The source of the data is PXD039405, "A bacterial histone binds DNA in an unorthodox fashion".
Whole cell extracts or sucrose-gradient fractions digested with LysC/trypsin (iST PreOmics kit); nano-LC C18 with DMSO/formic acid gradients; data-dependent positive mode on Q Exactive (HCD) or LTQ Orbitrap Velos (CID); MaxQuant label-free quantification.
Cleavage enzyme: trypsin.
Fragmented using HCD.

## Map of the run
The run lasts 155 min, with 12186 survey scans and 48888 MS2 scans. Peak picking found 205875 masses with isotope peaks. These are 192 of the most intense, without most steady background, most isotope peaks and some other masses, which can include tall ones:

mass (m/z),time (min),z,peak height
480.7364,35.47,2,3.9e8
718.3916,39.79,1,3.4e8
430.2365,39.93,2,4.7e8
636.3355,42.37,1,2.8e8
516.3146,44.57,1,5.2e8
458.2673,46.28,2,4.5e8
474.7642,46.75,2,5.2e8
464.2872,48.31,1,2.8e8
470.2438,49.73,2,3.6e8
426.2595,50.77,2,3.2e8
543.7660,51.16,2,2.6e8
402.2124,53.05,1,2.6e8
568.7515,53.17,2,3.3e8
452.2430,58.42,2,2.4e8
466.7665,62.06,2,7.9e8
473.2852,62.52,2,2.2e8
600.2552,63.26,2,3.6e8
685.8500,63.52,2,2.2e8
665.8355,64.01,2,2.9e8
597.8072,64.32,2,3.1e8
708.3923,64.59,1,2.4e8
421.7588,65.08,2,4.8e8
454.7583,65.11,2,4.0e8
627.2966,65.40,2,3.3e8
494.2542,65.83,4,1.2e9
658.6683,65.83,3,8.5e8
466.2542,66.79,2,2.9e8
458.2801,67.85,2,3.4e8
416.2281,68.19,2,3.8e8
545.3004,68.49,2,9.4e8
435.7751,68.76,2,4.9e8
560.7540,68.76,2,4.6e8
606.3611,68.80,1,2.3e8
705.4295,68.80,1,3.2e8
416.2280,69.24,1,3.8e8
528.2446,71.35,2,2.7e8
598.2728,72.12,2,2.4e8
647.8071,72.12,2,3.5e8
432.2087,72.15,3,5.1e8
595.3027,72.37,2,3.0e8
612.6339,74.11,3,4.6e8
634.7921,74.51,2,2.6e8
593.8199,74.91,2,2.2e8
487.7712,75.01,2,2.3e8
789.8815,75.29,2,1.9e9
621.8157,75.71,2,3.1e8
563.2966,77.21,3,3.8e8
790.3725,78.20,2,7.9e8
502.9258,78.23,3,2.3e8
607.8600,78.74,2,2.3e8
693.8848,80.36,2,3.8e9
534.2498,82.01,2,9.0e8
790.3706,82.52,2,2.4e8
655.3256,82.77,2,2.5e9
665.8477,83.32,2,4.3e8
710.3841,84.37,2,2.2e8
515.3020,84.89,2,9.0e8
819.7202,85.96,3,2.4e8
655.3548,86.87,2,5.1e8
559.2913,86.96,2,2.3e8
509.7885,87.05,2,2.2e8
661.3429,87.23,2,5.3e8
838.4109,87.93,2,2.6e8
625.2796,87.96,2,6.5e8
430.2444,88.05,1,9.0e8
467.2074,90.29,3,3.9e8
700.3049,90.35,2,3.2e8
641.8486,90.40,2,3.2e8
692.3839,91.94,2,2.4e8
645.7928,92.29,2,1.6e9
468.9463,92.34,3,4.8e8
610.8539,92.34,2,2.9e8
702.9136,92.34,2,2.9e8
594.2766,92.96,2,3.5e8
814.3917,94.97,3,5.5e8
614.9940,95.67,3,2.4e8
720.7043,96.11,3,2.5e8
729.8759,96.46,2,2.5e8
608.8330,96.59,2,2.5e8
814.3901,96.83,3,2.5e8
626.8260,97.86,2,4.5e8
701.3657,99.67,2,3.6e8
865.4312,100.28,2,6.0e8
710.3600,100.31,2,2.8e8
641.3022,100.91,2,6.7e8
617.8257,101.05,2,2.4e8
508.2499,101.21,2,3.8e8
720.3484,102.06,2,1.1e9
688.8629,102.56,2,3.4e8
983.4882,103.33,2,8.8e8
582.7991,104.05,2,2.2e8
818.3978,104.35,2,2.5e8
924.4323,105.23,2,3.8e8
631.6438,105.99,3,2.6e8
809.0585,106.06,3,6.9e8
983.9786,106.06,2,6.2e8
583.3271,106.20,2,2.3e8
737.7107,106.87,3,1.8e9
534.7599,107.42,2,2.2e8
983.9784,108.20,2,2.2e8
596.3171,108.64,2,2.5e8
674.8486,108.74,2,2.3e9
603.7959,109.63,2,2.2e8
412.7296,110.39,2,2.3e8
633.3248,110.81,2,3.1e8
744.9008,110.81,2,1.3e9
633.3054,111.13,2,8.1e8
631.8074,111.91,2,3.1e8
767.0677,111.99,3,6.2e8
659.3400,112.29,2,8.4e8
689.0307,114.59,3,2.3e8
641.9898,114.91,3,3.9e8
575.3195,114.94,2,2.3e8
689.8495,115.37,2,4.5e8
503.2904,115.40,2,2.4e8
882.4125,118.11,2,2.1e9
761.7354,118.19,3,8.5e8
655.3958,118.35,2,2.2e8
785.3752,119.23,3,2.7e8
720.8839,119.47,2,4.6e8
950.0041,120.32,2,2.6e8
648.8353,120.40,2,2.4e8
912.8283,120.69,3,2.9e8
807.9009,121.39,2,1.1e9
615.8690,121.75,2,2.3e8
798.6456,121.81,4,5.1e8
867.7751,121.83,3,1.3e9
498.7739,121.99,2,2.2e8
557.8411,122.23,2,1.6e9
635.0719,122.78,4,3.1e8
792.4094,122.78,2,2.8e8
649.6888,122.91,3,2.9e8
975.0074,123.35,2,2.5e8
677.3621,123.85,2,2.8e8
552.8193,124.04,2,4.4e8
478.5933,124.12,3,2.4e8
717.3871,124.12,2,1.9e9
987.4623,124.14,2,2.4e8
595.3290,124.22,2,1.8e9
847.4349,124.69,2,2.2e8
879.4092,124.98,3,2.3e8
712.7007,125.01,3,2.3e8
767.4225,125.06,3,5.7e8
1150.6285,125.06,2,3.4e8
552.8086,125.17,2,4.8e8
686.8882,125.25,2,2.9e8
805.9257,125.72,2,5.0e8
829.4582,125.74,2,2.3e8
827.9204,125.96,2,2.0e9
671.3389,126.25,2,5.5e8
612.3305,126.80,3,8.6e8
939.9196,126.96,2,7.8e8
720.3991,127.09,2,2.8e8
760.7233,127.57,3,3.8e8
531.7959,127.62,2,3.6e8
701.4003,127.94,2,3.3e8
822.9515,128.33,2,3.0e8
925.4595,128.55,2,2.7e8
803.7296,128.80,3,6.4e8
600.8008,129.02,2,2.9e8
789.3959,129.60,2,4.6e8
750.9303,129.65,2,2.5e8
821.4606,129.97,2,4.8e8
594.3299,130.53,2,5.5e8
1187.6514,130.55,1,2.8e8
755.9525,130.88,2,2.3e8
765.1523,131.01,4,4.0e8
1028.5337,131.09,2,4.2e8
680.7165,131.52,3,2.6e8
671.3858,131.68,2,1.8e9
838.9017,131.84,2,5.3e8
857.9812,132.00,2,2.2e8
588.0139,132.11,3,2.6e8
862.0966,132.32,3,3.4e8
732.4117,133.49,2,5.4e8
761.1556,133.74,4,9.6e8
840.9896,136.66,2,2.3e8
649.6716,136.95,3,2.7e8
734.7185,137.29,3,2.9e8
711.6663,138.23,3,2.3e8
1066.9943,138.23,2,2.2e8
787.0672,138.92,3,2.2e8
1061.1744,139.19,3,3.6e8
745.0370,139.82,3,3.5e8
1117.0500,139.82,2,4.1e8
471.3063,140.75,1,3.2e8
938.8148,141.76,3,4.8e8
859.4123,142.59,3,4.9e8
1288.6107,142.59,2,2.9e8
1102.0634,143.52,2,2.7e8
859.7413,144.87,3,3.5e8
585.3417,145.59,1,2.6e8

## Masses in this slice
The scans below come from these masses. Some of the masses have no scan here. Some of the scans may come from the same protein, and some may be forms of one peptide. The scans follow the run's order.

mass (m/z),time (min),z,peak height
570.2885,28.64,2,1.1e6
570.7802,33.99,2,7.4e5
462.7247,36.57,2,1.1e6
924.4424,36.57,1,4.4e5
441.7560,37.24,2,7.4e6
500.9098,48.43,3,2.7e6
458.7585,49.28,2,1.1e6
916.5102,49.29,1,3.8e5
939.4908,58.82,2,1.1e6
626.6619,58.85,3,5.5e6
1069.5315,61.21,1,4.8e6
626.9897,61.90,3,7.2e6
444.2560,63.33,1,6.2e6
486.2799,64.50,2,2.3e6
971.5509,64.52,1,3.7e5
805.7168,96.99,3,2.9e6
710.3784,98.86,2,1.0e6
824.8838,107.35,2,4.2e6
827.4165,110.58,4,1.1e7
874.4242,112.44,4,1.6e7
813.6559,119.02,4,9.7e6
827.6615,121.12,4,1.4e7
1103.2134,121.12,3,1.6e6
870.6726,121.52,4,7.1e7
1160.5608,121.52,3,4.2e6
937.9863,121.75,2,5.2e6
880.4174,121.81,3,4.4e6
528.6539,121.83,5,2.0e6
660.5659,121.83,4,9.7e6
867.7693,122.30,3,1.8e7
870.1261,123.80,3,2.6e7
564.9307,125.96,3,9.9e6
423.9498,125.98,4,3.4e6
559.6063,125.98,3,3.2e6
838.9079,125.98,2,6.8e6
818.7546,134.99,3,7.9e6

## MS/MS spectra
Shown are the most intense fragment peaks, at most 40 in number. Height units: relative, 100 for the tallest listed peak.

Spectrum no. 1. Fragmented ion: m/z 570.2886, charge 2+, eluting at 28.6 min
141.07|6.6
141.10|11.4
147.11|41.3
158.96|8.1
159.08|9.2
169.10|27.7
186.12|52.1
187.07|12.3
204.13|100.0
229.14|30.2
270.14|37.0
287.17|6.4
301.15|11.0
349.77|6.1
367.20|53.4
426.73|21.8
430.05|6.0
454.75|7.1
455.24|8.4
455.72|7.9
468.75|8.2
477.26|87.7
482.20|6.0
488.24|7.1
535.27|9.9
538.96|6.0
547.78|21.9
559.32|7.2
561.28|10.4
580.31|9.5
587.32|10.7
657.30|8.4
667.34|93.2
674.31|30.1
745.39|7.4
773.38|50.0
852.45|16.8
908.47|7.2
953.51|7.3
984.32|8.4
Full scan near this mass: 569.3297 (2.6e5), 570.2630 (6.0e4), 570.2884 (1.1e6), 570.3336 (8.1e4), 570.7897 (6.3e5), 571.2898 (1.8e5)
Interpretation: ADTK[Carbamidomethyl]SNVYGK (prob. 90%)
From: Outer membrane protein A (ompA, P0A911, Escherichia coli)
Peak assignments: 147.11 (y1), 159.08 (a2), 186.12 (y2-H2O), 187.07 (b2), 204.13 (y2), 287.17 (int. TK[Carbamidomethyl]), 301.15 (int. SNV), 367.20 (y3), 426.73 (y7^2+), 477.26 (y8^2+), 488.24 (int. TK[Carbamidomethyl]SN), 561.28 (p-H2O^2+), 580.31 (y5), 667.34 (y6), 674.31 (b6), 773.38 (b7), 953.51 (y8)

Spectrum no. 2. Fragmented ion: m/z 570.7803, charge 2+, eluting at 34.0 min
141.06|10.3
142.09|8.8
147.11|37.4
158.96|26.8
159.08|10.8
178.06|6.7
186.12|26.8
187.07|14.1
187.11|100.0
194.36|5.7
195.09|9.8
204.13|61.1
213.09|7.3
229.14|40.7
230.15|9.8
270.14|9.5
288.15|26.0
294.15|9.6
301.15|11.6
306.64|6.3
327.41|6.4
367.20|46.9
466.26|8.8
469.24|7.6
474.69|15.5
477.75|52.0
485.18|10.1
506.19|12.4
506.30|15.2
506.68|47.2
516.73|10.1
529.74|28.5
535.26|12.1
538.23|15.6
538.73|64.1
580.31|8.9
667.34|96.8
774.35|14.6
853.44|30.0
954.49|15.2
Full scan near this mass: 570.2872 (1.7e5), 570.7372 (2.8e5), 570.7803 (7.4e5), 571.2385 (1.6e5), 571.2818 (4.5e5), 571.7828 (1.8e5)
Relative to scan 1, this peptide measures about 0.98 Da heavier. Recurring here: scan 1's b2, y1, y2, y3, y5 and y6. Shifted by that mass, divided by the ion's charge: scan 1's b7 to 774.35, y8 to 954.49, y8^2+ to 477.75.
Interpretation: ADTK[Carboxymethyl]SNVYGK (prob. 75%)
From: Outer membrane protein A (ompA, P0A911, Escherichia coli), if the peptide is right
Peak assignments: 147.11 (y1), 159.08 (a2), 186.12 (y2-H2O), 187.07 (b2), 187.11 (y2-NH3), 204.13 (y2), 270.14 (int. TK[Carboxymethyl]-H2O), 288.15 (int. TK[Carboxymethyl]), 301.15 (int. SNV), 367.20 (y3), 466.26 (y4), 477.75 (y8^2+), 535.26 (y9^2+), 580.31 (y5), 667.34 (y6), 774.35 (b7), 853.44 (y7), 954.49 (y8)

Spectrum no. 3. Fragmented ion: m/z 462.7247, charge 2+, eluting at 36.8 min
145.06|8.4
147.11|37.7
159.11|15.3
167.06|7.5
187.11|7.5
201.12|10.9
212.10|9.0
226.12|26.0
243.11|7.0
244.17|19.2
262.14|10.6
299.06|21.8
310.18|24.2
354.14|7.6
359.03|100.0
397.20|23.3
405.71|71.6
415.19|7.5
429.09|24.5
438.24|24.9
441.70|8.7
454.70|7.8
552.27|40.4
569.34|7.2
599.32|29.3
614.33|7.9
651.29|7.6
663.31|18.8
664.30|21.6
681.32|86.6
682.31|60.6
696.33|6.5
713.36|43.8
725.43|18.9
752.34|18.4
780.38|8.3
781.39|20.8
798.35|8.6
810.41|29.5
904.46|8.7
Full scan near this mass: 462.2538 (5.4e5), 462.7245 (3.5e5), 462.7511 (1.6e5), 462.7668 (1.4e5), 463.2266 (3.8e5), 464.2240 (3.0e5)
Interpretation: GSVENGAYK (prob. 99%)
From: Outer membrane protein A (ompA, P0A911, Escherichia coli)
Peak assignments: 145.06 (b2), 147.11 (y1), 226.12 (b3-H2O), 243.11 (int. NGA), 310.18 (y2), 438.24 (y4), 552.27 (y5), 663.31 (y6-H2O), 664.30 (y6-NH3), 681.32 (y6), 780.38 (y7)

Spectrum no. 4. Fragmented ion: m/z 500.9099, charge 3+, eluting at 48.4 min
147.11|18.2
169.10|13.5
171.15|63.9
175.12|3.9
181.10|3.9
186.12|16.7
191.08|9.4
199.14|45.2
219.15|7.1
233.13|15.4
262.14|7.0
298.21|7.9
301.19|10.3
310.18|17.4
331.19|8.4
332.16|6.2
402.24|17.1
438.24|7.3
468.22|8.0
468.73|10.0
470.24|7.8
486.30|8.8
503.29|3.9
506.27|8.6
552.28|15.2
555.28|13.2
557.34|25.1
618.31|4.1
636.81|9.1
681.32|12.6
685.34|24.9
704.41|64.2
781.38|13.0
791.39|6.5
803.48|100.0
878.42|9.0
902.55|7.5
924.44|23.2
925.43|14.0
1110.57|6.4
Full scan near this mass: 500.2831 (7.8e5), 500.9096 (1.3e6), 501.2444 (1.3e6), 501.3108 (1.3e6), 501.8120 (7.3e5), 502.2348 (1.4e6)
Against scan 3, the neutral mass is about 576.27 Da heavier. The peaks in common include that scan's y1, y2, y4, y5 and y6.
Interpretation: MPYK[Carbamidomethyl]GSVENGAYK (prob. 75%)
From: Outer membrane protein A (ompA, P0A911, Escherichia coli), if the peptide is right
Peak assignments: 147.11 (y1), 310.18 (y2), 332.16 (y6-H2O^2+), 438.24 (y4), 552.28 (y5), 555.28 (y10^2+), 636.81 (y11^2+), 681.32 (y6), 685.34 (y12^2+), 924.44 (y9)

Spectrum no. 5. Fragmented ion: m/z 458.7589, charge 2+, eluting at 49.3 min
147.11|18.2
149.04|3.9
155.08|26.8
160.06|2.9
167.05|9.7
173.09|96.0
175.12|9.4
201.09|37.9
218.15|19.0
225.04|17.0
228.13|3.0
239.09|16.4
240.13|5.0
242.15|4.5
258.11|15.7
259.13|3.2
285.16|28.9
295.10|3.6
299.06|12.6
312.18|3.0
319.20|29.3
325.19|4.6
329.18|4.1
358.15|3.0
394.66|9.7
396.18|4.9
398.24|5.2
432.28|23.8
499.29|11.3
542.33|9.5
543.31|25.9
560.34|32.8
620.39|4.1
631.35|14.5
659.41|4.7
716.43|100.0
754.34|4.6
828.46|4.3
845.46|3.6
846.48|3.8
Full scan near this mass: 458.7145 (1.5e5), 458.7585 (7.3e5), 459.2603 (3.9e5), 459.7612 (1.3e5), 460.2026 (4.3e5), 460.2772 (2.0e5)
Interpretation: AQ[Deamidated]GVQLTAK (prob. 98%)
From: Outer membrane protein A (ompA, P0A911, Escherichia coli)
Peak assignments: 147.11 (y1), 173.09 (a2), 201.09 (b2), 218.15 (y2), 228.13 (int. VQ), 242.15 (int. QL), 258.11 (b3), 285.16 (int. GVQ), 319.20 (y3), 398.24 (int. GVQL), 432.28 (y4), 542.33 (y5-H2O), 543.31 (y5-NH3), 560.34 (y5), 659.41 (y6), 716.43 (y7)

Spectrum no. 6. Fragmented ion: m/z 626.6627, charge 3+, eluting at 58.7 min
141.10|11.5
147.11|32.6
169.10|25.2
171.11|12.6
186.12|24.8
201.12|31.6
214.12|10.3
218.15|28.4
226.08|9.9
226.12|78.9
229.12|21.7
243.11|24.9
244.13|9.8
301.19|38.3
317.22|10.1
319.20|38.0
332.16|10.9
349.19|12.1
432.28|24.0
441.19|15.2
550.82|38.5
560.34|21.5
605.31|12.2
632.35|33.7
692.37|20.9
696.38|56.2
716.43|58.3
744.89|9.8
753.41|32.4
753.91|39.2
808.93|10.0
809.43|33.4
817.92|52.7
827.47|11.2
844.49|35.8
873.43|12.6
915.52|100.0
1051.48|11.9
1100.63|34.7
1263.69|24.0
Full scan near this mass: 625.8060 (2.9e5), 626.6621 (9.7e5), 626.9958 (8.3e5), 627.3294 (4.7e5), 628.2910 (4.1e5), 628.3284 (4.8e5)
Compared with scan 5, this peptide measures about 961.46 Da heavier. Shared peaks include scan 5's y1, y2, y3, y4, y5 and y7.
Interpretation: GSVENGAYK[Carbamidomethyl]AQGVQLTAK (prob. 90%)
From: Outer membrane protein A (ompA, P0A911, Escherichia coli)
Peak assignments: 147.11 (y1), 201.12 (y2-NH3), 218.15 (y2), 226.12 (b3-H2O), 229.12 (int. VE), 243.11 (int. NGA), 244.13 (b3), 301.19 (y3-H2O), 319.20 (y3), 349.19 (int. YK[Carbamidomethyl]), 432.28 (y4), 550.82 (y10^2+), 560.34 (y5), 632.35 (y11^2+), 696.38 (y13^2+), 716.43 (y7), 744.89 (y14-NH3^2+), 753.41 (y14^2+), 753.91 (y14^2+ isotope), 817.92 (y15^2+), 827.47 (y8-NH3), 844.49 (y8), 915.52 (y9), 1100.63 (y10), 1263.69 (y11)

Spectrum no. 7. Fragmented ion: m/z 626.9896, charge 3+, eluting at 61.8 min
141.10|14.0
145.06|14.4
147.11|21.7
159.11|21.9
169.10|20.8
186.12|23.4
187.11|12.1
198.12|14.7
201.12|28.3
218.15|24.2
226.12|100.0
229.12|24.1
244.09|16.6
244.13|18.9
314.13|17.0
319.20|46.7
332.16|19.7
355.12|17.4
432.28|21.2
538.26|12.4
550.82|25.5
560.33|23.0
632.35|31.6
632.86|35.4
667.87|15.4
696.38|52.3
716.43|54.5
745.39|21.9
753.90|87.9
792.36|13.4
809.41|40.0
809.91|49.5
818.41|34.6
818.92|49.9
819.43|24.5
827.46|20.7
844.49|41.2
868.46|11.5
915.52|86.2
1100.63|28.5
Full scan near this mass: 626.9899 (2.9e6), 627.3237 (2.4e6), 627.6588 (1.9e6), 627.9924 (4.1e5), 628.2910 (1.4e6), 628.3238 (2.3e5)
Compared with scan 6, the neutral mass is about 0.98 Da heavier. The peaks in common include that scan's y1, y2, y3, y4, y5, y7, y8 and y9. Moved by the same mass, divided by the ion's charge: scan 6's y11^2+ to 632.86, y14^2+ to 753.90, y15^2+ to 818.41.
Interpretation: GSVENGAYK[Carboxymethyl]AQGVQLTAK (prob. 65%)
From: Outer membrane protein A (ompA, P0A911, Escherichia coli), if the peptide is right
Peak assignments: 145.06 (b2), 147.11 (y1), 159.11 (int. SV-CO), 169.10 (int. SV-H2O), 187.11 (int. SV), 201.12 (y2-NH3), 218.15 (y2), 226.12 (b3-H2O), 229.12 (int. VE), 244.09 (int. EN), 244.13 (b3), 319.20 (y3), 432.28 (y4), 560.33 (y5), 632.86 (y11^2+), 716.43 (y7), 745.39 (y14-NH3^2+), 753.90 (y14^2+), 809.41 (y15-H2O^2+), 809.91 (y15-NH3^2+), 818.41 (y15^2+), 818.92 (y15^2+ isotope), 827.46 (y8-NH3), 844.49 (y8), 915.52 (y9)

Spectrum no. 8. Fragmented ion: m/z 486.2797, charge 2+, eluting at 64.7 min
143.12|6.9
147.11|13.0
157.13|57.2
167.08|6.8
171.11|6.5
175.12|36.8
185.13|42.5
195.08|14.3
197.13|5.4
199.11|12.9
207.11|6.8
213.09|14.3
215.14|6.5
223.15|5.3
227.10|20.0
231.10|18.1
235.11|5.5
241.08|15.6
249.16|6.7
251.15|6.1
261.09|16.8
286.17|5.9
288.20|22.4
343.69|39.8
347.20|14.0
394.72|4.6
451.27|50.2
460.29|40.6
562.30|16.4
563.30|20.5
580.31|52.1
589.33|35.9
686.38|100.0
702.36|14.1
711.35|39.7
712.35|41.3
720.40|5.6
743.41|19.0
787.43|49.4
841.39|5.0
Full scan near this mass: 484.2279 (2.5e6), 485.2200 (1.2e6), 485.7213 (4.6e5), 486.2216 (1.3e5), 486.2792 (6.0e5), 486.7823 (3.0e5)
Interpretation: AITPEIATR (prob. 99%)
From: Outer membrane protein A (ompA, P0A911, Escherichia coli)
Peak assignments: 157.13 (a2), 171.11 (int. TP-CO), 175.12 (y1), 185.13 (b2), 197.13 (int. IT-H2O), 199.11 (int. TP), 215.14 (int. IT), 227.10 (int. PE), 286.17 (b3), 343.69 (y6^2+), 347.20 (y3), 460.29 (y4), 589.33 (y5), 686.38 (y6), 787.43 (y7)

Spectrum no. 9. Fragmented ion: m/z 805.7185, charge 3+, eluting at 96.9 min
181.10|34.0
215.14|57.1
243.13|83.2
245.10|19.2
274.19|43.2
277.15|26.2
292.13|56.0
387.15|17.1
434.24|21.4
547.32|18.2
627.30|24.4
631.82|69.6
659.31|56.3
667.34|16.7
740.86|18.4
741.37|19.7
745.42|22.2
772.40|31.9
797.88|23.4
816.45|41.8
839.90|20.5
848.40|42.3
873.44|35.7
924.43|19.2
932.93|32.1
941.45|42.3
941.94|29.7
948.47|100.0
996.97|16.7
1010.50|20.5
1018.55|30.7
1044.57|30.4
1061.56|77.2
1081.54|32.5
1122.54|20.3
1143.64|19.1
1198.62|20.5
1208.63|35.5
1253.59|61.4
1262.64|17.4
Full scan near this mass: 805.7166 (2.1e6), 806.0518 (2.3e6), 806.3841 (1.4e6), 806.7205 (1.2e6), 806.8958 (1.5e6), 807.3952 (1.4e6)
Interpretation: LEYQWTNNIGDAHTIGTRPDN (prob. 99%)
From: Outer membrane protein A (ompA, P0A911, Escherichia coli)
Peak assignments: 215.14 (a2), 243.13 (b2), 292.13 (int. YQ), 627.30 (y12^2+), 659.31 (y6), 740.86 (y14^2+), 772.40 (y7), 797.88 (y15^2+), 839.90 (y16-NH3^2+), 848.40 (y16^2+), 873.44 (y8), 932.93 (y17-NH3^2+), 941.45 (y17^2+), 996.97 (y18-NH3^2+), 1010.50 (y9), 1081.54 (y10), 1253.59 (y12)

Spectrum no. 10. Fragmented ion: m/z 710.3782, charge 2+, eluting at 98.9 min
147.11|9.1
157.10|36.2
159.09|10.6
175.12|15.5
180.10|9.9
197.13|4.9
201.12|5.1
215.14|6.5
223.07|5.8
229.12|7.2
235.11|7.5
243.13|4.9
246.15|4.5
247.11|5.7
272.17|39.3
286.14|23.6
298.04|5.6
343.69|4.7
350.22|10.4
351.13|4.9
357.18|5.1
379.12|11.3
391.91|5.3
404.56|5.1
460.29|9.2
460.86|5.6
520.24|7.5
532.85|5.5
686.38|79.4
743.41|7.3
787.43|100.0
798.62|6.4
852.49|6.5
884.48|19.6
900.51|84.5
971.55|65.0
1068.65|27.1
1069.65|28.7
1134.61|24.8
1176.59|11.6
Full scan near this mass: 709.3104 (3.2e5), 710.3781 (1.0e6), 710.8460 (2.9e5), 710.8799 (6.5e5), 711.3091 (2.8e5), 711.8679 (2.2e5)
Against scan 8, this peptide measures about 448.20 Da heavier. The peaks in common include that scan's y1, y4, y6, y6^2+ and y7.
Interpretation: GVEYAITPEIATR (prob. 99%)
From: Outer membrane protein A (ompA, P0A911, Escherichia coli)
Peak assignments: 157.10 (b2), 175.12 (y1), 197.13 (int. IT-H2O), 201.12 (int. VE-CO), 215.14 (int. IT), 229.12 (int. VE), 235.11 (int. YA), 243.13 (int. EI), 286.14 (b3), 343.69 (y6^2+), 460.29 (y4), 520.24 (b5), 686.38 (y6), 787.43 (y7), 900.51 (y8), 971.55 (y9), 1134.61 (y10)

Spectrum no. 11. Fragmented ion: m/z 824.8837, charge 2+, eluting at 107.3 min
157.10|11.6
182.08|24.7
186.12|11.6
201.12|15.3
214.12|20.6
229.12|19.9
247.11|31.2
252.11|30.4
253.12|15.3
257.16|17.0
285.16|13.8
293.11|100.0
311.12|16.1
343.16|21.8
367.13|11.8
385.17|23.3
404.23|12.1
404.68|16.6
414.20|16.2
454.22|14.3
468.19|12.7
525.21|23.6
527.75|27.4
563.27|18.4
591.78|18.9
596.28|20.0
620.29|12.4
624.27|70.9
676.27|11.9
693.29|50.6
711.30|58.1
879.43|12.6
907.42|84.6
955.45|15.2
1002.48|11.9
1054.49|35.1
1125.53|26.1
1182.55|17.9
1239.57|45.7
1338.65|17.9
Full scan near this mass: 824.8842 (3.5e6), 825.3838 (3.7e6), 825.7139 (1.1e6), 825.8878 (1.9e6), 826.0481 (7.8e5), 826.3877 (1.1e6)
Interpretation: NHDTGVSPVFAGGVEY (prob. 99%)
From: Outer membrane protein A (ompA, P0A911, Escherichia coli)
Peak assignments: 157.10 (int. GV), 182.08 (y1), 201.12 (int. VE-CO), 214.12 (int. GGV), 229.12 (int. VE), 252.11 (b2), 285.16 (int. AGGV), 293.11 (y2-H2O), 311.12 (y2), 343.16 (int. GGVE), 367.13 (b3), 404.68 (b8^2+), 454.22 (b9^2+), 468.19 (b4), 525.21 (b5), 527.75 (b10^2+), 563.27 (b11^2+), 591.78 (b12^2+), 596.28 (a6), 620.29 (b13^2+), 624.27 (b6), 693.29 (b7-H2O), 711.30 (b7), 879.43 (a9), 907.42 (b9), 1054.49 (b10), 1125.53 (b11), 1182.55 (b12), 1239.57 (b13), 1338.65 (b14)

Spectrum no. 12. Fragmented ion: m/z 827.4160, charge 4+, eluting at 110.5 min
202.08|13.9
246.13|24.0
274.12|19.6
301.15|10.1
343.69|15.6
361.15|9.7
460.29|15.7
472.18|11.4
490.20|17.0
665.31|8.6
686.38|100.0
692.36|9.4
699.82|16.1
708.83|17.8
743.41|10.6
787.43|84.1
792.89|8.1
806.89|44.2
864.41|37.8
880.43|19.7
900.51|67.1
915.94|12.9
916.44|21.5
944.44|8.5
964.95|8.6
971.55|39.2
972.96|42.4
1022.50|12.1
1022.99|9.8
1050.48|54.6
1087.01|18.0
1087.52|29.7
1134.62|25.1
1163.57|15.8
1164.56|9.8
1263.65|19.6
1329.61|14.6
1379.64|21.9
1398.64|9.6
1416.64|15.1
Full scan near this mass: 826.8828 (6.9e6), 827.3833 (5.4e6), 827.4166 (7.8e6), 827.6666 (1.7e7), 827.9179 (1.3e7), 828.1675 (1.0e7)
Compared with scan 10, this peptide measures about 1886.89 Da heavier. Shared peaks include scan 10's y4, y6, y6^2+, y7, y8, y9 and y10.
Interpretation: SNVYGK[Carbamidomethyl]NHDTGVSPVFAGGVEYAITPEIATR (prob. 55%); or SNVYGKNH[Carbamidomethyl]DTGVSPVFAGGVEYAITPEIATR (prob. 10%)
From: Outer membrane protein A (ompA, P0A911, Escherichia coli), if the peptide is right
Peak assignments (first sequence): 202.08 (b2), 301.15 (b3), 343.69 (y6^2+), 460.29 (y4), 665.31 (b12^2+), 686.38 (y6), 699.82 (b13-H2O^2+), 708.83 (b13^2+), 787.43 (y7), 806.89 (b15^2+), 880.43 (b16^2+), 900.51 (y8), 915.94 (b17^2+), 916.44 (b17^2+ isotope), 944.44 (b18^2+), 971.55 (y9), 972.96 (b19^2+), 1022.50 (b20^2+), 1087.01 (b21^2+), 1087.52 (b21^2+ isotope), 1134.62 (y10), 1263.65 (y11), 1329.61 (b12), 1398.64 (b13-H2O), 1416.64 (b13)

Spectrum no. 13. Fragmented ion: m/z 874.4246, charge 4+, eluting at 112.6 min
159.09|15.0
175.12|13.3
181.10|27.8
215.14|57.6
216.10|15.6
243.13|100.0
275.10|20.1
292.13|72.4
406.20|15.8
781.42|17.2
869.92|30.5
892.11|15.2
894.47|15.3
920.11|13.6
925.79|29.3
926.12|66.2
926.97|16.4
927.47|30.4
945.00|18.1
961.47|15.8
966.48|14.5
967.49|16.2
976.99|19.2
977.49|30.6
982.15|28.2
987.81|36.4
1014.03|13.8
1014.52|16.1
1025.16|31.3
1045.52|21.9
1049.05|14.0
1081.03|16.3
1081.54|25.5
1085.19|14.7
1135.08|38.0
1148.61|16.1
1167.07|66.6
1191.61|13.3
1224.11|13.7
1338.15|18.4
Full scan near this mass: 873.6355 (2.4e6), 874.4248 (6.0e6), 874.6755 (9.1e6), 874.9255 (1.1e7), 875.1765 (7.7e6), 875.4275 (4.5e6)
Interpretation: LEYQWTNNIGDAHTIGTRPDNGM[Oxidation]LSLGVSYR (prob. 90%)
From: Outer membrane protein A (ompA, P0A911, Escherichia coli)
Peak assignments: 159.09 (imm W), 175.12 (y1), 215.14 (a2), 216.10 (int. TN), 243.13 (b2), 292.13 (int. YQ), 406.20 (b3), 781.42 (y7), 869.92 (y16^2+), 892.11 (y25^3+), 925.79 (y26^3+), 926.12 (y26^3+ isotope), 945.00 (y18-CH4SO^2+), 976.99 (y18^2+), 977.49 (y18^2+ isotope), 987.81 (y27^3+), 1045.52 (y19^2+), 1049.05 (y20-CH4SO^2+), 1081.03 (y20^2+), 1081.54 (y10-NH3), 1148.61 (y11-CH4SO), 1167.07 (y22^2+)

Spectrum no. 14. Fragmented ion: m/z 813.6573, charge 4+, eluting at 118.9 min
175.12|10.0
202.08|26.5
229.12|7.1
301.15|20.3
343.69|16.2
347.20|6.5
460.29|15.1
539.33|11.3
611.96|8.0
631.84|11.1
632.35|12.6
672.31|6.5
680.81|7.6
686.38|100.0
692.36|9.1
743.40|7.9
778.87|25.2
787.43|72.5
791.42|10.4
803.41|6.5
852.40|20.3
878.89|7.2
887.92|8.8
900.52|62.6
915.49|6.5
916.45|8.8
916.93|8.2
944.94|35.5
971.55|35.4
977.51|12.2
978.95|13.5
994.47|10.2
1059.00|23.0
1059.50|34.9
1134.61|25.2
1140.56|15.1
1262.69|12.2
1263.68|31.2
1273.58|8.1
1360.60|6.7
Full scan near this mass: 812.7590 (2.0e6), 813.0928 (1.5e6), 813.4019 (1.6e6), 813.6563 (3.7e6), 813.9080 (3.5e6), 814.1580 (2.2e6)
Interpretation: SNVYGKN[Deamidated]HDTGVSPVFAGGVEYAITPEIATR at M+1 (prob. 90%)
From: Outer membrane protein A (ompA, P0A911, Escherichia coli)
Peak assignments: 175.12 (y1), 202.08 (b2), 229.12 (int. VE), 301.15 (b3), 343.69 (y6^2+), 347.20 (y3), 460.29 (y4), 680.81 (b13^2+), 686.38 (y6), 778.87 (b15^2+), 787.43 (y7), 852.40 (b16^2+), 887.92 (b17^2+), 900.52 (y8), 944.94 (b19^2+), 971.55 (y9), 994.47 (b20^2+), 1059.00 (b21^2+), 1059.50 (b21^2+ isotope), 1134.61 (y10), 1273.58 (b12)

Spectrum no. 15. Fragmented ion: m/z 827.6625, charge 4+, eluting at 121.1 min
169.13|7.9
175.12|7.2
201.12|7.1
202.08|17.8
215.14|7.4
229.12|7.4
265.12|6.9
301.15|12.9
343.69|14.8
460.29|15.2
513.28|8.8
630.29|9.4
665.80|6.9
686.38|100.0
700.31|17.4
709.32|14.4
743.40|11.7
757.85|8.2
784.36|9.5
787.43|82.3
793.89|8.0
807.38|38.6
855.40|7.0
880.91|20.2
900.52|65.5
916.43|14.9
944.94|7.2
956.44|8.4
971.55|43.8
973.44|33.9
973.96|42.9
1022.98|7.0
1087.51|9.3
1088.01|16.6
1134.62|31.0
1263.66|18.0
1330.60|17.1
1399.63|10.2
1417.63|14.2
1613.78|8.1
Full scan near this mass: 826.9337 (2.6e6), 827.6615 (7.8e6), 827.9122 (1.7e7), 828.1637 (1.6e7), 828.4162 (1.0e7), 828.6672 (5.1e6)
Against scan 10, the neutral mass is about 1887.88 Da heavier. Recurring here: scan 10's y1, y4, y6, y6^2+, y7, y8, y9 and y10.
Interpretation: SNVYGK[Carboxymethyl]NHDTGVSPVFAGGVEYAITPEIATR (prob. 65%)
From: Outer membrane protein A (ompA, P0A911, Escherichia coli), if the peptide is right
Peak assignments: 175.12 (y1), 201.12 (int. VE-CO), 202.08 (b2), 215.14 (int. IT), 229.12 (int. VE), 301.15 (b3), 343.69 (y6^2+), 460.29 (y4), 630.29 (b18^3+), 665.80 (b12^2+), 686.38 (y6), 700.31 (b13-H2O^2+), 709.32 (b13^2+), 757.85 (b14^2+), 787.43 (y7), 807.38 (b15^2+), 880.91 (b16^2+), 900.52 (y8), 916.43 (b17^2+), 944.94 (b18^2+), 971.55 (y9), 973.44 (b19^2+), 1022.98 (b20^2+), 1087.51 (b21^2+), 1088.01 (b21^2+ isotope), 1134.62 (y10), 1263.66 (y11), 1330.60 (b12), 1399.63 (b13-H2O), 1417.63 (b13)

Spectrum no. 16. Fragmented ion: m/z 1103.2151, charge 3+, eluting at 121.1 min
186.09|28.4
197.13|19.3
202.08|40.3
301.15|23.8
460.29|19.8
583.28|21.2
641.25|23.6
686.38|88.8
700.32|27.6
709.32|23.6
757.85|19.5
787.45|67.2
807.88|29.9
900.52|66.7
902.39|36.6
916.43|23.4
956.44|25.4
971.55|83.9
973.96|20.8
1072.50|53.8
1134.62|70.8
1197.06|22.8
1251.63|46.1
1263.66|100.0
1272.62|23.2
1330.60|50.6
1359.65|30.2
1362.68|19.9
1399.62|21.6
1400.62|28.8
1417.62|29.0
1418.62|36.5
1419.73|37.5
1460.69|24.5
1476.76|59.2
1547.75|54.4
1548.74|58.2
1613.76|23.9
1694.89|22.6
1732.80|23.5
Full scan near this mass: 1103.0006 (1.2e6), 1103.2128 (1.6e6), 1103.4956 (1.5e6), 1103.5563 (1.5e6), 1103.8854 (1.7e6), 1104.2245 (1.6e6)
Compared with scan 10, this peptide measures about 1887.88 Da heavier. The peaks in common include scan 10's y4, y6, y7, y8, y9 and y10.
Interpretation: SNVYGK[Carboxymethyl]NHDTGVSPVFAGGVEYAITPEIATR (prob. 65%)
From: Outer membrane protein A (ompA, P0A911, Escherichia coli), if the peptide is right
Peak assignments: 186.09 (int. AGG), 197.13 (int. PV), 202.08 (b2), 301.15 (b3), 460.29 (y4), 686.38 (y6), 700.32 (b13-H2O^2+), 709.32 (b13^2+), 757.85 (b14^2+), 787.45 (y7), 900.52 (y8), 916.43 (b17^2+), 971.55 (y9), 1134.62 (y10), 1263.66 (y11), 1330.60 (b12), 1399.62 (b13-H2O), 1400.62 (b13-NH3), 1417.62 (b13), 1418.62 (b13 isotope), 1419.73 (y13), 1476.76 (y14), 1613.76 (b15), 1694.89 (y16)

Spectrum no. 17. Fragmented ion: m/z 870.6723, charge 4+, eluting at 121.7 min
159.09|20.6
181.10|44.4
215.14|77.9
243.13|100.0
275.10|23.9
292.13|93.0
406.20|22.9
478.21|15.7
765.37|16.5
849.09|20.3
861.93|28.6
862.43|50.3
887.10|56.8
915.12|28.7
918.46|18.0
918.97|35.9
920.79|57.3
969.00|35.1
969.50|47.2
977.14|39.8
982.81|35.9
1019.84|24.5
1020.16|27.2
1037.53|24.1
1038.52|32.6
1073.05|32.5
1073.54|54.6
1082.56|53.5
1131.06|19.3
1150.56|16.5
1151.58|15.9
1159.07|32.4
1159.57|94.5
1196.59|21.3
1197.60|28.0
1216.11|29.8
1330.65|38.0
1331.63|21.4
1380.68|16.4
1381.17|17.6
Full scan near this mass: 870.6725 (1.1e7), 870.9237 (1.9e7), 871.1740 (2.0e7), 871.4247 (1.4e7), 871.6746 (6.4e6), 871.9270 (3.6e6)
Relative to scan 13, this peptide measures about 15.01 Da lighter. Shared peaks include that scan's b2 and b3. Shifted by that mass, divided by the ion's charge: that scan's y16^2+ to 862.43, y18^2+ to 969.50, y20^2+ to 1073.54, y22^2+ to 1159.57, y25^3+ to 887.10.
Interpretation: LEYQWTNNIGDAHTIGTRPDN[Deamidated]GMLSLGVSYR (prob. 90%)
From: Outer membrane protein A (ompA, P0A911, Escherichia coli)
Peak assignments: 159.09 (imm W), 215.14 (a2), 243.13 (b2), 292.13 (int. YQ), 406.20 (b3), 478.21 (int. YQW), 849.09 (y24^3+), 862.43 (y16^2+), 887.10 (y25^3+), 918.97 (y17^2+), 920.79 (y26^3+), 969.50 (y18^2+), 982.81 (y27^3+), 1073.54 (y20^2+), 1082.56 (y10), 1131.06 (y21^2+), 1150.56 (y22-H2O^2+), 1159.57 (y22^2+), 1197.60 (y11), 1216.11 (y23^2+), 1380.68 (y26^2+)

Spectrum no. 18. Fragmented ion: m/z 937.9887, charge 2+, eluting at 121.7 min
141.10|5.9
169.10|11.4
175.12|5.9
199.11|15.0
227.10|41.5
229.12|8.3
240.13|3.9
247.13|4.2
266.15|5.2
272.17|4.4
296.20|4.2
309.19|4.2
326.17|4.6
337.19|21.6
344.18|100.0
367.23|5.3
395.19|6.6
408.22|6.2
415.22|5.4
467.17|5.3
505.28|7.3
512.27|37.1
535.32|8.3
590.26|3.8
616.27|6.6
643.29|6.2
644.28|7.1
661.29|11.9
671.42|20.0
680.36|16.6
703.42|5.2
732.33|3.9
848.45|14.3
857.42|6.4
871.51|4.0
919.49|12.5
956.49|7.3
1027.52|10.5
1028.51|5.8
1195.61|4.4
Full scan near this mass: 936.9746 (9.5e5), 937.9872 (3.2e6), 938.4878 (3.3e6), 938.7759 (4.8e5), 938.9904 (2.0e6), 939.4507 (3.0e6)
Interpretation: FGQGEAAPVVAPAPAPAPEV (prob. 99%)
From: Outer membrane protein A (ompA, P0A911, Escherichia coli)
Peak assignments: 141.10 (int. AP-CO), 169.10 (int. AP), 199.11 (int. PE-CO), 227.10 (int. PE), 229.12 (y2-H2O), 240.13 (int. AAP), 247.13 (y2), 266.15 (int. PAP), 296.20 (int. PVV), 326.17 (y3-H2O), 337.19 (int. APAP), 344.18 (y3), 367.23 (int. APVV), 395.19 (int. PAPE), 415.22 (y4), 505.28 (int. PAPAPA), 512.27 (y5), 535.32 (int. PVVAPA), 590.26 (b6), 643.29 (b7-H2O), 661.29 (b7), 680.36 (y7), 848.45 (y9), 857.42 (b9), 919.49 (y10), 956.49 (b10), 1027.52 (b11), 1195.61 (b13)

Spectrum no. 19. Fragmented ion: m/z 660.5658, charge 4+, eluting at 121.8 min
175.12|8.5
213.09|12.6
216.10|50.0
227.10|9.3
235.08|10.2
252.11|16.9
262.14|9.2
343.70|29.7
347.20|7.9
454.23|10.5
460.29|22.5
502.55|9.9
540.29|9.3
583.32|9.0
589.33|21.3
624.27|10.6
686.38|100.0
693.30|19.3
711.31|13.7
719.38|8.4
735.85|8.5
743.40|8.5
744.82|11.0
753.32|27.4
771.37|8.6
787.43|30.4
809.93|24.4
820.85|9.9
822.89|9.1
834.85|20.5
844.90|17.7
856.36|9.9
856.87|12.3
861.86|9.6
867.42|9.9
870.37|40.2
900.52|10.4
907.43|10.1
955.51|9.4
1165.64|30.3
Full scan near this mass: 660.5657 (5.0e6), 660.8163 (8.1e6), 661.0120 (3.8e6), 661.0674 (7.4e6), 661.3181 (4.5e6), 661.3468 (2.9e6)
Relative to scan 11, the neutral mass is about 990.48 Da heavier. The peaks in common include scan 11's b2, b6, b7 and b9.
Interpretation: NHDTGVSPVFAGGVEYAITPEIATR with a calcium ion in place of two protons (+37.947 Da); the site is not settled (prob. 90%)
From: Outer membrane protein A (ompA, P0A911, Escherichia coli)
Peak assignments: 175.12 (y1), 227.10 (int. PE), 235.08 (b2-NH3), 252.11 (b2), 343.70 (y6^2+), 347.20 (y3), 460.29 (y4), 589.33 (y5), 624.27 (b6), 686.38 (y6), 693.30 (b7-H2O), 711.31 (b7), 753.32 (b15^2+), 787.43 (y7), 834.85 (b16^2+), 861.86 (b17-NH3^2+), 870.37 (b17^2+), 900.52 (y8), 907.43 (b9)

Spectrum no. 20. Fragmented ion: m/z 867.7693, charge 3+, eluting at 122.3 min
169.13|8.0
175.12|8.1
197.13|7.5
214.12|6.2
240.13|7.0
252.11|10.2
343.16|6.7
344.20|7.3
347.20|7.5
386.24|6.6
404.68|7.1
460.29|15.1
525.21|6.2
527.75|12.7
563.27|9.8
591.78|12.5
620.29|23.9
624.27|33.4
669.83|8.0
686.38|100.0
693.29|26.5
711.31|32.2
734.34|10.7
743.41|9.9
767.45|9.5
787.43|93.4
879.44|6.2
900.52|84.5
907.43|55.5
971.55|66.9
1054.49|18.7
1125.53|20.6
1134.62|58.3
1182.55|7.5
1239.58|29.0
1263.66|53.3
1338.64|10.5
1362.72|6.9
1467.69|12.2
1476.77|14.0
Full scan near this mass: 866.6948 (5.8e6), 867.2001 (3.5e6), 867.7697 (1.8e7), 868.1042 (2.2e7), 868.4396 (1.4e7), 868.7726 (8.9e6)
Against scan 19, the neutral mass is about 37.95 Da lighter. The peaks in common include that scan's b7, b9, y1, y3, y4, y6, y7 and y8. Shifted by that mass, divided by the ion's charge: scan 19's b15^2+ to 734.34.
Interpretation: NHDTGVSPVFAGGVEYAITPEIATR (prob. 99%)
From: Outer membrane protein A (ompA, P0A911, Escherichia coli)
Peak assignments: 169.13 (int. PV-CO), 175.12 (y1), 197.13 (int. PV), 214.12 (int. GGV), 252.11 (b2), 343.16 (int. GGVE), 344.20 (int. PVF), 347.20 (y3), 404.68 (b8^2+), 460.29 (y4), 525.21 (b5), 527.75 (b10^2+), 563.27 (b11^2+), 591.78 (b12^2+), 620.29 (b13^2+), 624.27 (b6), 669.83 (b14^2+), 686.38 (y6), 693.29 (b7-H2O), 711.31 (b7), 734.34 (b15^2+), 787.43 (y7), 879.44 (a9), 900.52 (y8), 907.43 (b9), 971.55 (y9), 1054.49 (b10), 1125.53 (b11), 1134.62 (y10), 1182.55 (b12), 1239.58 (b13), 1263.66 (y11), 1338.64 (b14), 1362.72 (y12), 1467.69 (b15), 1476.77 (y14)

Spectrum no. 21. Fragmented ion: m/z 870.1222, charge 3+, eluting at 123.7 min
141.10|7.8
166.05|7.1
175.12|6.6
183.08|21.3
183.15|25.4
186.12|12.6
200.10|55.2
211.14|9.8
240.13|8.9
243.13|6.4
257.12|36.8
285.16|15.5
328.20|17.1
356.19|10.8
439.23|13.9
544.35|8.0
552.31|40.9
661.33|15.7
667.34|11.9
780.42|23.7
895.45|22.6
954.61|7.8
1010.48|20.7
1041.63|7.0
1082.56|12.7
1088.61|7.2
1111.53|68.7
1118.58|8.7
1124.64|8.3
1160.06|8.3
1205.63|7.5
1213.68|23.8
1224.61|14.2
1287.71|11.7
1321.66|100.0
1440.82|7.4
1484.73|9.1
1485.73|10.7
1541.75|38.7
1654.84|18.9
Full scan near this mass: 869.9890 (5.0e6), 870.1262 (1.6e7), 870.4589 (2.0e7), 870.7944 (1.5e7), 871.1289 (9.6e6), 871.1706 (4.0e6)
Interpretation: AQGVQLTAK[Carbamidomethyl]LGYPITDDLDIYTR (prob. 70%)
From: Outer membrane protein A (ompA, P0A911, Escherichia coli), if the peptide is right
Peak assignments: 175.12 (y1), 183.08 (b2-NH3), 183.15 (int. PI-CO), 200.10 (b2), 211.14 (int. PI), 257.12 (b3), 285.16 (int. QGV), 328.20 (a4), 356.19 (b4), 439.23 (y3), 552.31 (y4), 661.33 (y11^2+), 667.34 (y5), 780.42 (y6), 895.45 (y7), 1010.48 (y8), 1111.53 (y9), 1118.58 (y19-NH3^2+), 1124.64 (b11), 1224.61 (y10), 1287.71 (b12), 1321.66 (y11), 1484.73 (y12), 1485.73 (y12 isotope), 1541.75 (y13), 1654.84 (y14)

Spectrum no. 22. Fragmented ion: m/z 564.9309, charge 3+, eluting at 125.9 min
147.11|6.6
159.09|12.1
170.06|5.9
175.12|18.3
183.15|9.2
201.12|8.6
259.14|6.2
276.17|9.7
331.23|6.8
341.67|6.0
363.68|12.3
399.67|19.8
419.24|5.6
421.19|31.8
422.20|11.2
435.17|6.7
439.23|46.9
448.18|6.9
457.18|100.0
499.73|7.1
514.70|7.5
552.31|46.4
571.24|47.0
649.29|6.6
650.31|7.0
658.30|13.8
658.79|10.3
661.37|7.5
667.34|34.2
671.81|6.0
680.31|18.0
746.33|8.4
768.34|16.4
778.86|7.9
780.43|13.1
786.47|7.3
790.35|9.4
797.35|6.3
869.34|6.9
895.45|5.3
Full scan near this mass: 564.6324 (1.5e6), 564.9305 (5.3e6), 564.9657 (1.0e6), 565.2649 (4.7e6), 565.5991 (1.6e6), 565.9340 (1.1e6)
Interpretation: LGYPITDDLDIYTR with a calcium ion in place of two protons (+37.947 Da); the site is not settled (prob. 90%)
From: Outer membrane protein A (ompA, P0A911, Escherichia coli)
Peak assignments: 175.12 (y1), 259.14 (y2-NH3), 276.17 (y2), 422.20 (y3-NH3), 439.23 (y3), 552.31 (y4), 650.31 (y5-NH3), 667.34 (y5), 680.31 (y11^2+), 780.43 (y6), 790.35 (y13^2+), 895.45 (y7)

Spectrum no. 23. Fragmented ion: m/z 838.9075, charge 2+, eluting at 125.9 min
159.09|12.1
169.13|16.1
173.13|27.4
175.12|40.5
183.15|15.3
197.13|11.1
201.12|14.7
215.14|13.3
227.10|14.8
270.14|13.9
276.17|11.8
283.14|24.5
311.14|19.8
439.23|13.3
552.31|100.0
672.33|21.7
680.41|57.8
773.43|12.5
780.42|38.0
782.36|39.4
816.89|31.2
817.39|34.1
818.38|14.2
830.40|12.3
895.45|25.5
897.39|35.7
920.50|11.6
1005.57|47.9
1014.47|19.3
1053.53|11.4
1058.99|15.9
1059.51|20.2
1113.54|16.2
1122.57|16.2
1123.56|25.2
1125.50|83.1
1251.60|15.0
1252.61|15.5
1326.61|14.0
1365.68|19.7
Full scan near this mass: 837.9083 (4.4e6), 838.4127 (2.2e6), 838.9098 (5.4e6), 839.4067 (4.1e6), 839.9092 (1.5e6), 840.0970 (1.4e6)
Relative to scan 22, this peptide measures about 15.97 Da lighter. The peaks in common include scan 22's y1, y2, y3, y4, y6 and y7. Moved by the same mass, divided by the ion's charge: scan 22's y11^2+ to 672.33.
Interpretation: LGYPITDDLDIYTR with a sodium ion in place of a proton (+21.982 Da); the site is not settled (prob. 90%)
From: Outer membrane protein A (ompA, P0A911, Escherichia coli)
Peak assignments: 175.12 (y1), 197.13 (int. IT-H2O), 215.14 (int. IT), 276.17 (y2), 439.23 (y3), 552.31 (y4), 672.33 (y11^2+), 780.42 (y6), 782.36 (b7), 830.40 (p-NH3^2+), 895.45 (y7), 897.39 (b8), 1125.50 (b10), 1326.61 (y11-NH3)

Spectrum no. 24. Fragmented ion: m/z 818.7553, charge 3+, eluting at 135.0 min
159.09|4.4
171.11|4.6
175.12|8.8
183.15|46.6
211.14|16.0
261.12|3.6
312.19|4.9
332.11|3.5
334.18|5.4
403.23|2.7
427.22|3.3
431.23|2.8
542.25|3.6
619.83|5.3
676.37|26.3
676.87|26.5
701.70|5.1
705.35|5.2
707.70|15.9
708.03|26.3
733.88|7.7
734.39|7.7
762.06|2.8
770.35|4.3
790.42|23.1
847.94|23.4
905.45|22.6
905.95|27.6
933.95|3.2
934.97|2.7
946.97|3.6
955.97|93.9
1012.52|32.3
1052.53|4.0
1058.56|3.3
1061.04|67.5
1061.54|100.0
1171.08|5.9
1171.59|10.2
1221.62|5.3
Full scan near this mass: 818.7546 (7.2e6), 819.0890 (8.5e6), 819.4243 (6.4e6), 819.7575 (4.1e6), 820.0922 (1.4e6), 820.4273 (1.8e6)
Compared with scan 22, the neutral mass is about 761.47 Da heavier. Shared peaks include that scan's y1. Shifted by that mass, divided by the ion's charge: scan 22's y11^2+ to 1061.04 (y18^2+ here), y13^2+ to 1171.08 (y20^2+ here).
Interpretation: LGYPITDDLDIYTRLGGMVWR (prob. 99%)
From: Outer membrane protein A (ompA, P0A911, Escherichia coli)
Peak assignments: 159.09 (imm W), 171.11 (b2), 175.12 (y1), 183.15 (int. PI-CO), 211.14 (int. PI), 261.12 (int. YP), 312.19 (int. PIT), 332.11 (int. TDD), 334.18 (b3), 403.23 (a4), 427.22 (int. PITD), 431.23 (b4), 619.83 (y10^2+), 676.37 (y11^2+), 676.87 (y11^2+ isotope), 705.35 (y6), 707.70 (y18^3+), 708.03 (y18^3+ isotope), 733.88 (y12^2+), 734.39 (y12^2+ isotope), 790.42 (y13^2+), 847.94 (y14^2+), 905.45 (y15^2+), 905.95 (y15^2+ isotope), 946.97 (y16-H2O^2+), 955.97 (y16^2+), 1012.52 (y17^2+), 1052.53 (y18-NH3^2+), 1058.56 (y9-NH3), 1061.04 (y18^2+), 1061.54 (y18^2+ isotope), 1171.08 (y20^2+), 1171.59 (y20^2+ isotope), 1221.62 (y10-NH3)

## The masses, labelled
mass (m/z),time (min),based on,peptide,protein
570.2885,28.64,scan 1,ADTK[Carbamidomethyl]SNVYGK,ompA
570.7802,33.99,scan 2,ADTK[Carboxymethyl]SNVYGK (uncertain),"ompA, if the peptide is right"
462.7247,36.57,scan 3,GSVENGAYK,ompA
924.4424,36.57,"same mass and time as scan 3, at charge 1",GSVENGAYK,ompA
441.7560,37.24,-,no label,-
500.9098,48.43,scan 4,MPYK[Carbamidomethyl]GSVENGAYK (uncertain),"ompA, if the peptide is right"
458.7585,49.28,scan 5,AQ[Deamidated]GVQLTAK,ompA
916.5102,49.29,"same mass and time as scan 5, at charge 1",AQ[Deamidated]GVQLTAK,ompA
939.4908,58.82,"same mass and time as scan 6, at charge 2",GSVENGAYK[Carbamidomethyl]AQGVQLTAK,ompA
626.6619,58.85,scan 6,GSVENGAYK[Carbamidomethyl]AQGVQLTAK,ompA
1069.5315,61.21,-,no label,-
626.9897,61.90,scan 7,GSVENGAYK[Carboxymethyl]AQGVQLTAK (uncertain),"ompA, if the peptide is right"
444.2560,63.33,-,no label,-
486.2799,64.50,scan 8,AITPEIATR,ompA
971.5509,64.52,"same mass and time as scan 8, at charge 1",AITPEIATR,ompA
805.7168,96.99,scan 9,LEYQWTNNIGDAHTIGTRPDN,ompA
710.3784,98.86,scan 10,GVEYAITPEIATR,ompA
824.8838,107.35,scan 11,NHDTGVSPVFAGGVEY,ompA
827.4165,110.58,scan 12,SNVYGK[Carbamidomethyl]NHDTGVSPVFAGGVEYAITPEIATR (uncertain),"ompA, if the peptide is right"
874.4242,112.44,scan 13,LEYQWTNNIGDAHTIGTRPDNGM[Oxidation]LSLGVSYR,ompA
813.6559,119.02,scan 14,SNVYGKN[Deamidated]HDTGVSPVFAGGVEYAITPEIATR at M+1,ompA
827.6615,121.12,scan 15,SNVYGK[Carboxymethyl]NHDTGVSPVFAGGVEYAITPEIATR (uncertain),"ompA, if the peptide is right"
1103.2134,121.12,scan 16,SNVYGK[Carboxymethyl]NHDTGVSPVFAGGVEYAITPEIATR (uncertain),"ompA, if the peptide is right"
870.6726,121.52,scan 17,LEYQWTNNIGDAHTIGTRPDN[Deamidated]GMLSLGVSYR,ompA
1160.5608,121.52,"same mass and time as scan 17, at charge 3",LEYQWTNNIGDAHTIGTRPDN[Deamidated]GMLSLGVSYR,ompA
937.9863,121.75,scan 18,FGQGEAAPVVAPAPAPAPEV,ompA
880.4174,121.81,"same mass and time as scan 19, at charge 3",NHDTGVSPVFAGGVEYAITPEIATR with a calcium ion in place of two protons (+37.947 Da); the site is not settled,ompA
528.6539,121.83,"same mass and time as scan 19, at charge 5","NHDTGVSPVFAGGVEYAITPEIATR, carrying a calcium ion in place of two protons (+37.947 Da) at an undetermined site",ompA
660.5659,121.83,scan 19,"NHDTGVSPVFAGGVEYAITPEIATR plus a calcium ion in place of two protons (+37.947 Da), site not determined",ompA
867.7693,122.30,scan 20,NHDTGVSPVFAGGVEYAITPEIATR,ompA
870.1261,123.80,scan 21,AQGVQLTAK[Carbamidomethyl]LGYPITDDLDIYTR (uncertain),"ompA, if the peptide is right"
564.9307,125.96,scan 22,LGYPITDDLDIYTR with a calcium ion in place of two protons (+37.947 Da) (unlocalised),ompA
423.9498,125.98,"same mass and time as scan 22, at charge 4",LGYPITDDLDIYTR with a calcium ion in place of two protons (+37.947 Da); the site is not settled,ompA
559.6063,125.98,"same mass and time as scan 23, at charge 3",LGYPITDDLDIYTR with a sodium ion in place of a proton (+21.982 Da); the site is not settled,ompA
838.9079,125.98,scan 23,LGYPITDDLDIYTR + a sodium ion in place of a proton (+21.982 Da) (site open),ompA
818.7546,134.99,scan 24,LGYPITDDLDIYTRLGGMVWR,ompA

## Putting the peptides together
- Scans 1, 3, 5, 6, 8, 9, 10, 11, 13, 14, 17, 18, 19, 20, 22, 23 and 24: 14 peptides of Outer membrane protein A (ompA, P0A911, Escherichia coli). These scans cover residues 86-210 of its 346 residues. Scans 2, 4, 7, 12, 15, 16 and 21 may belong here too.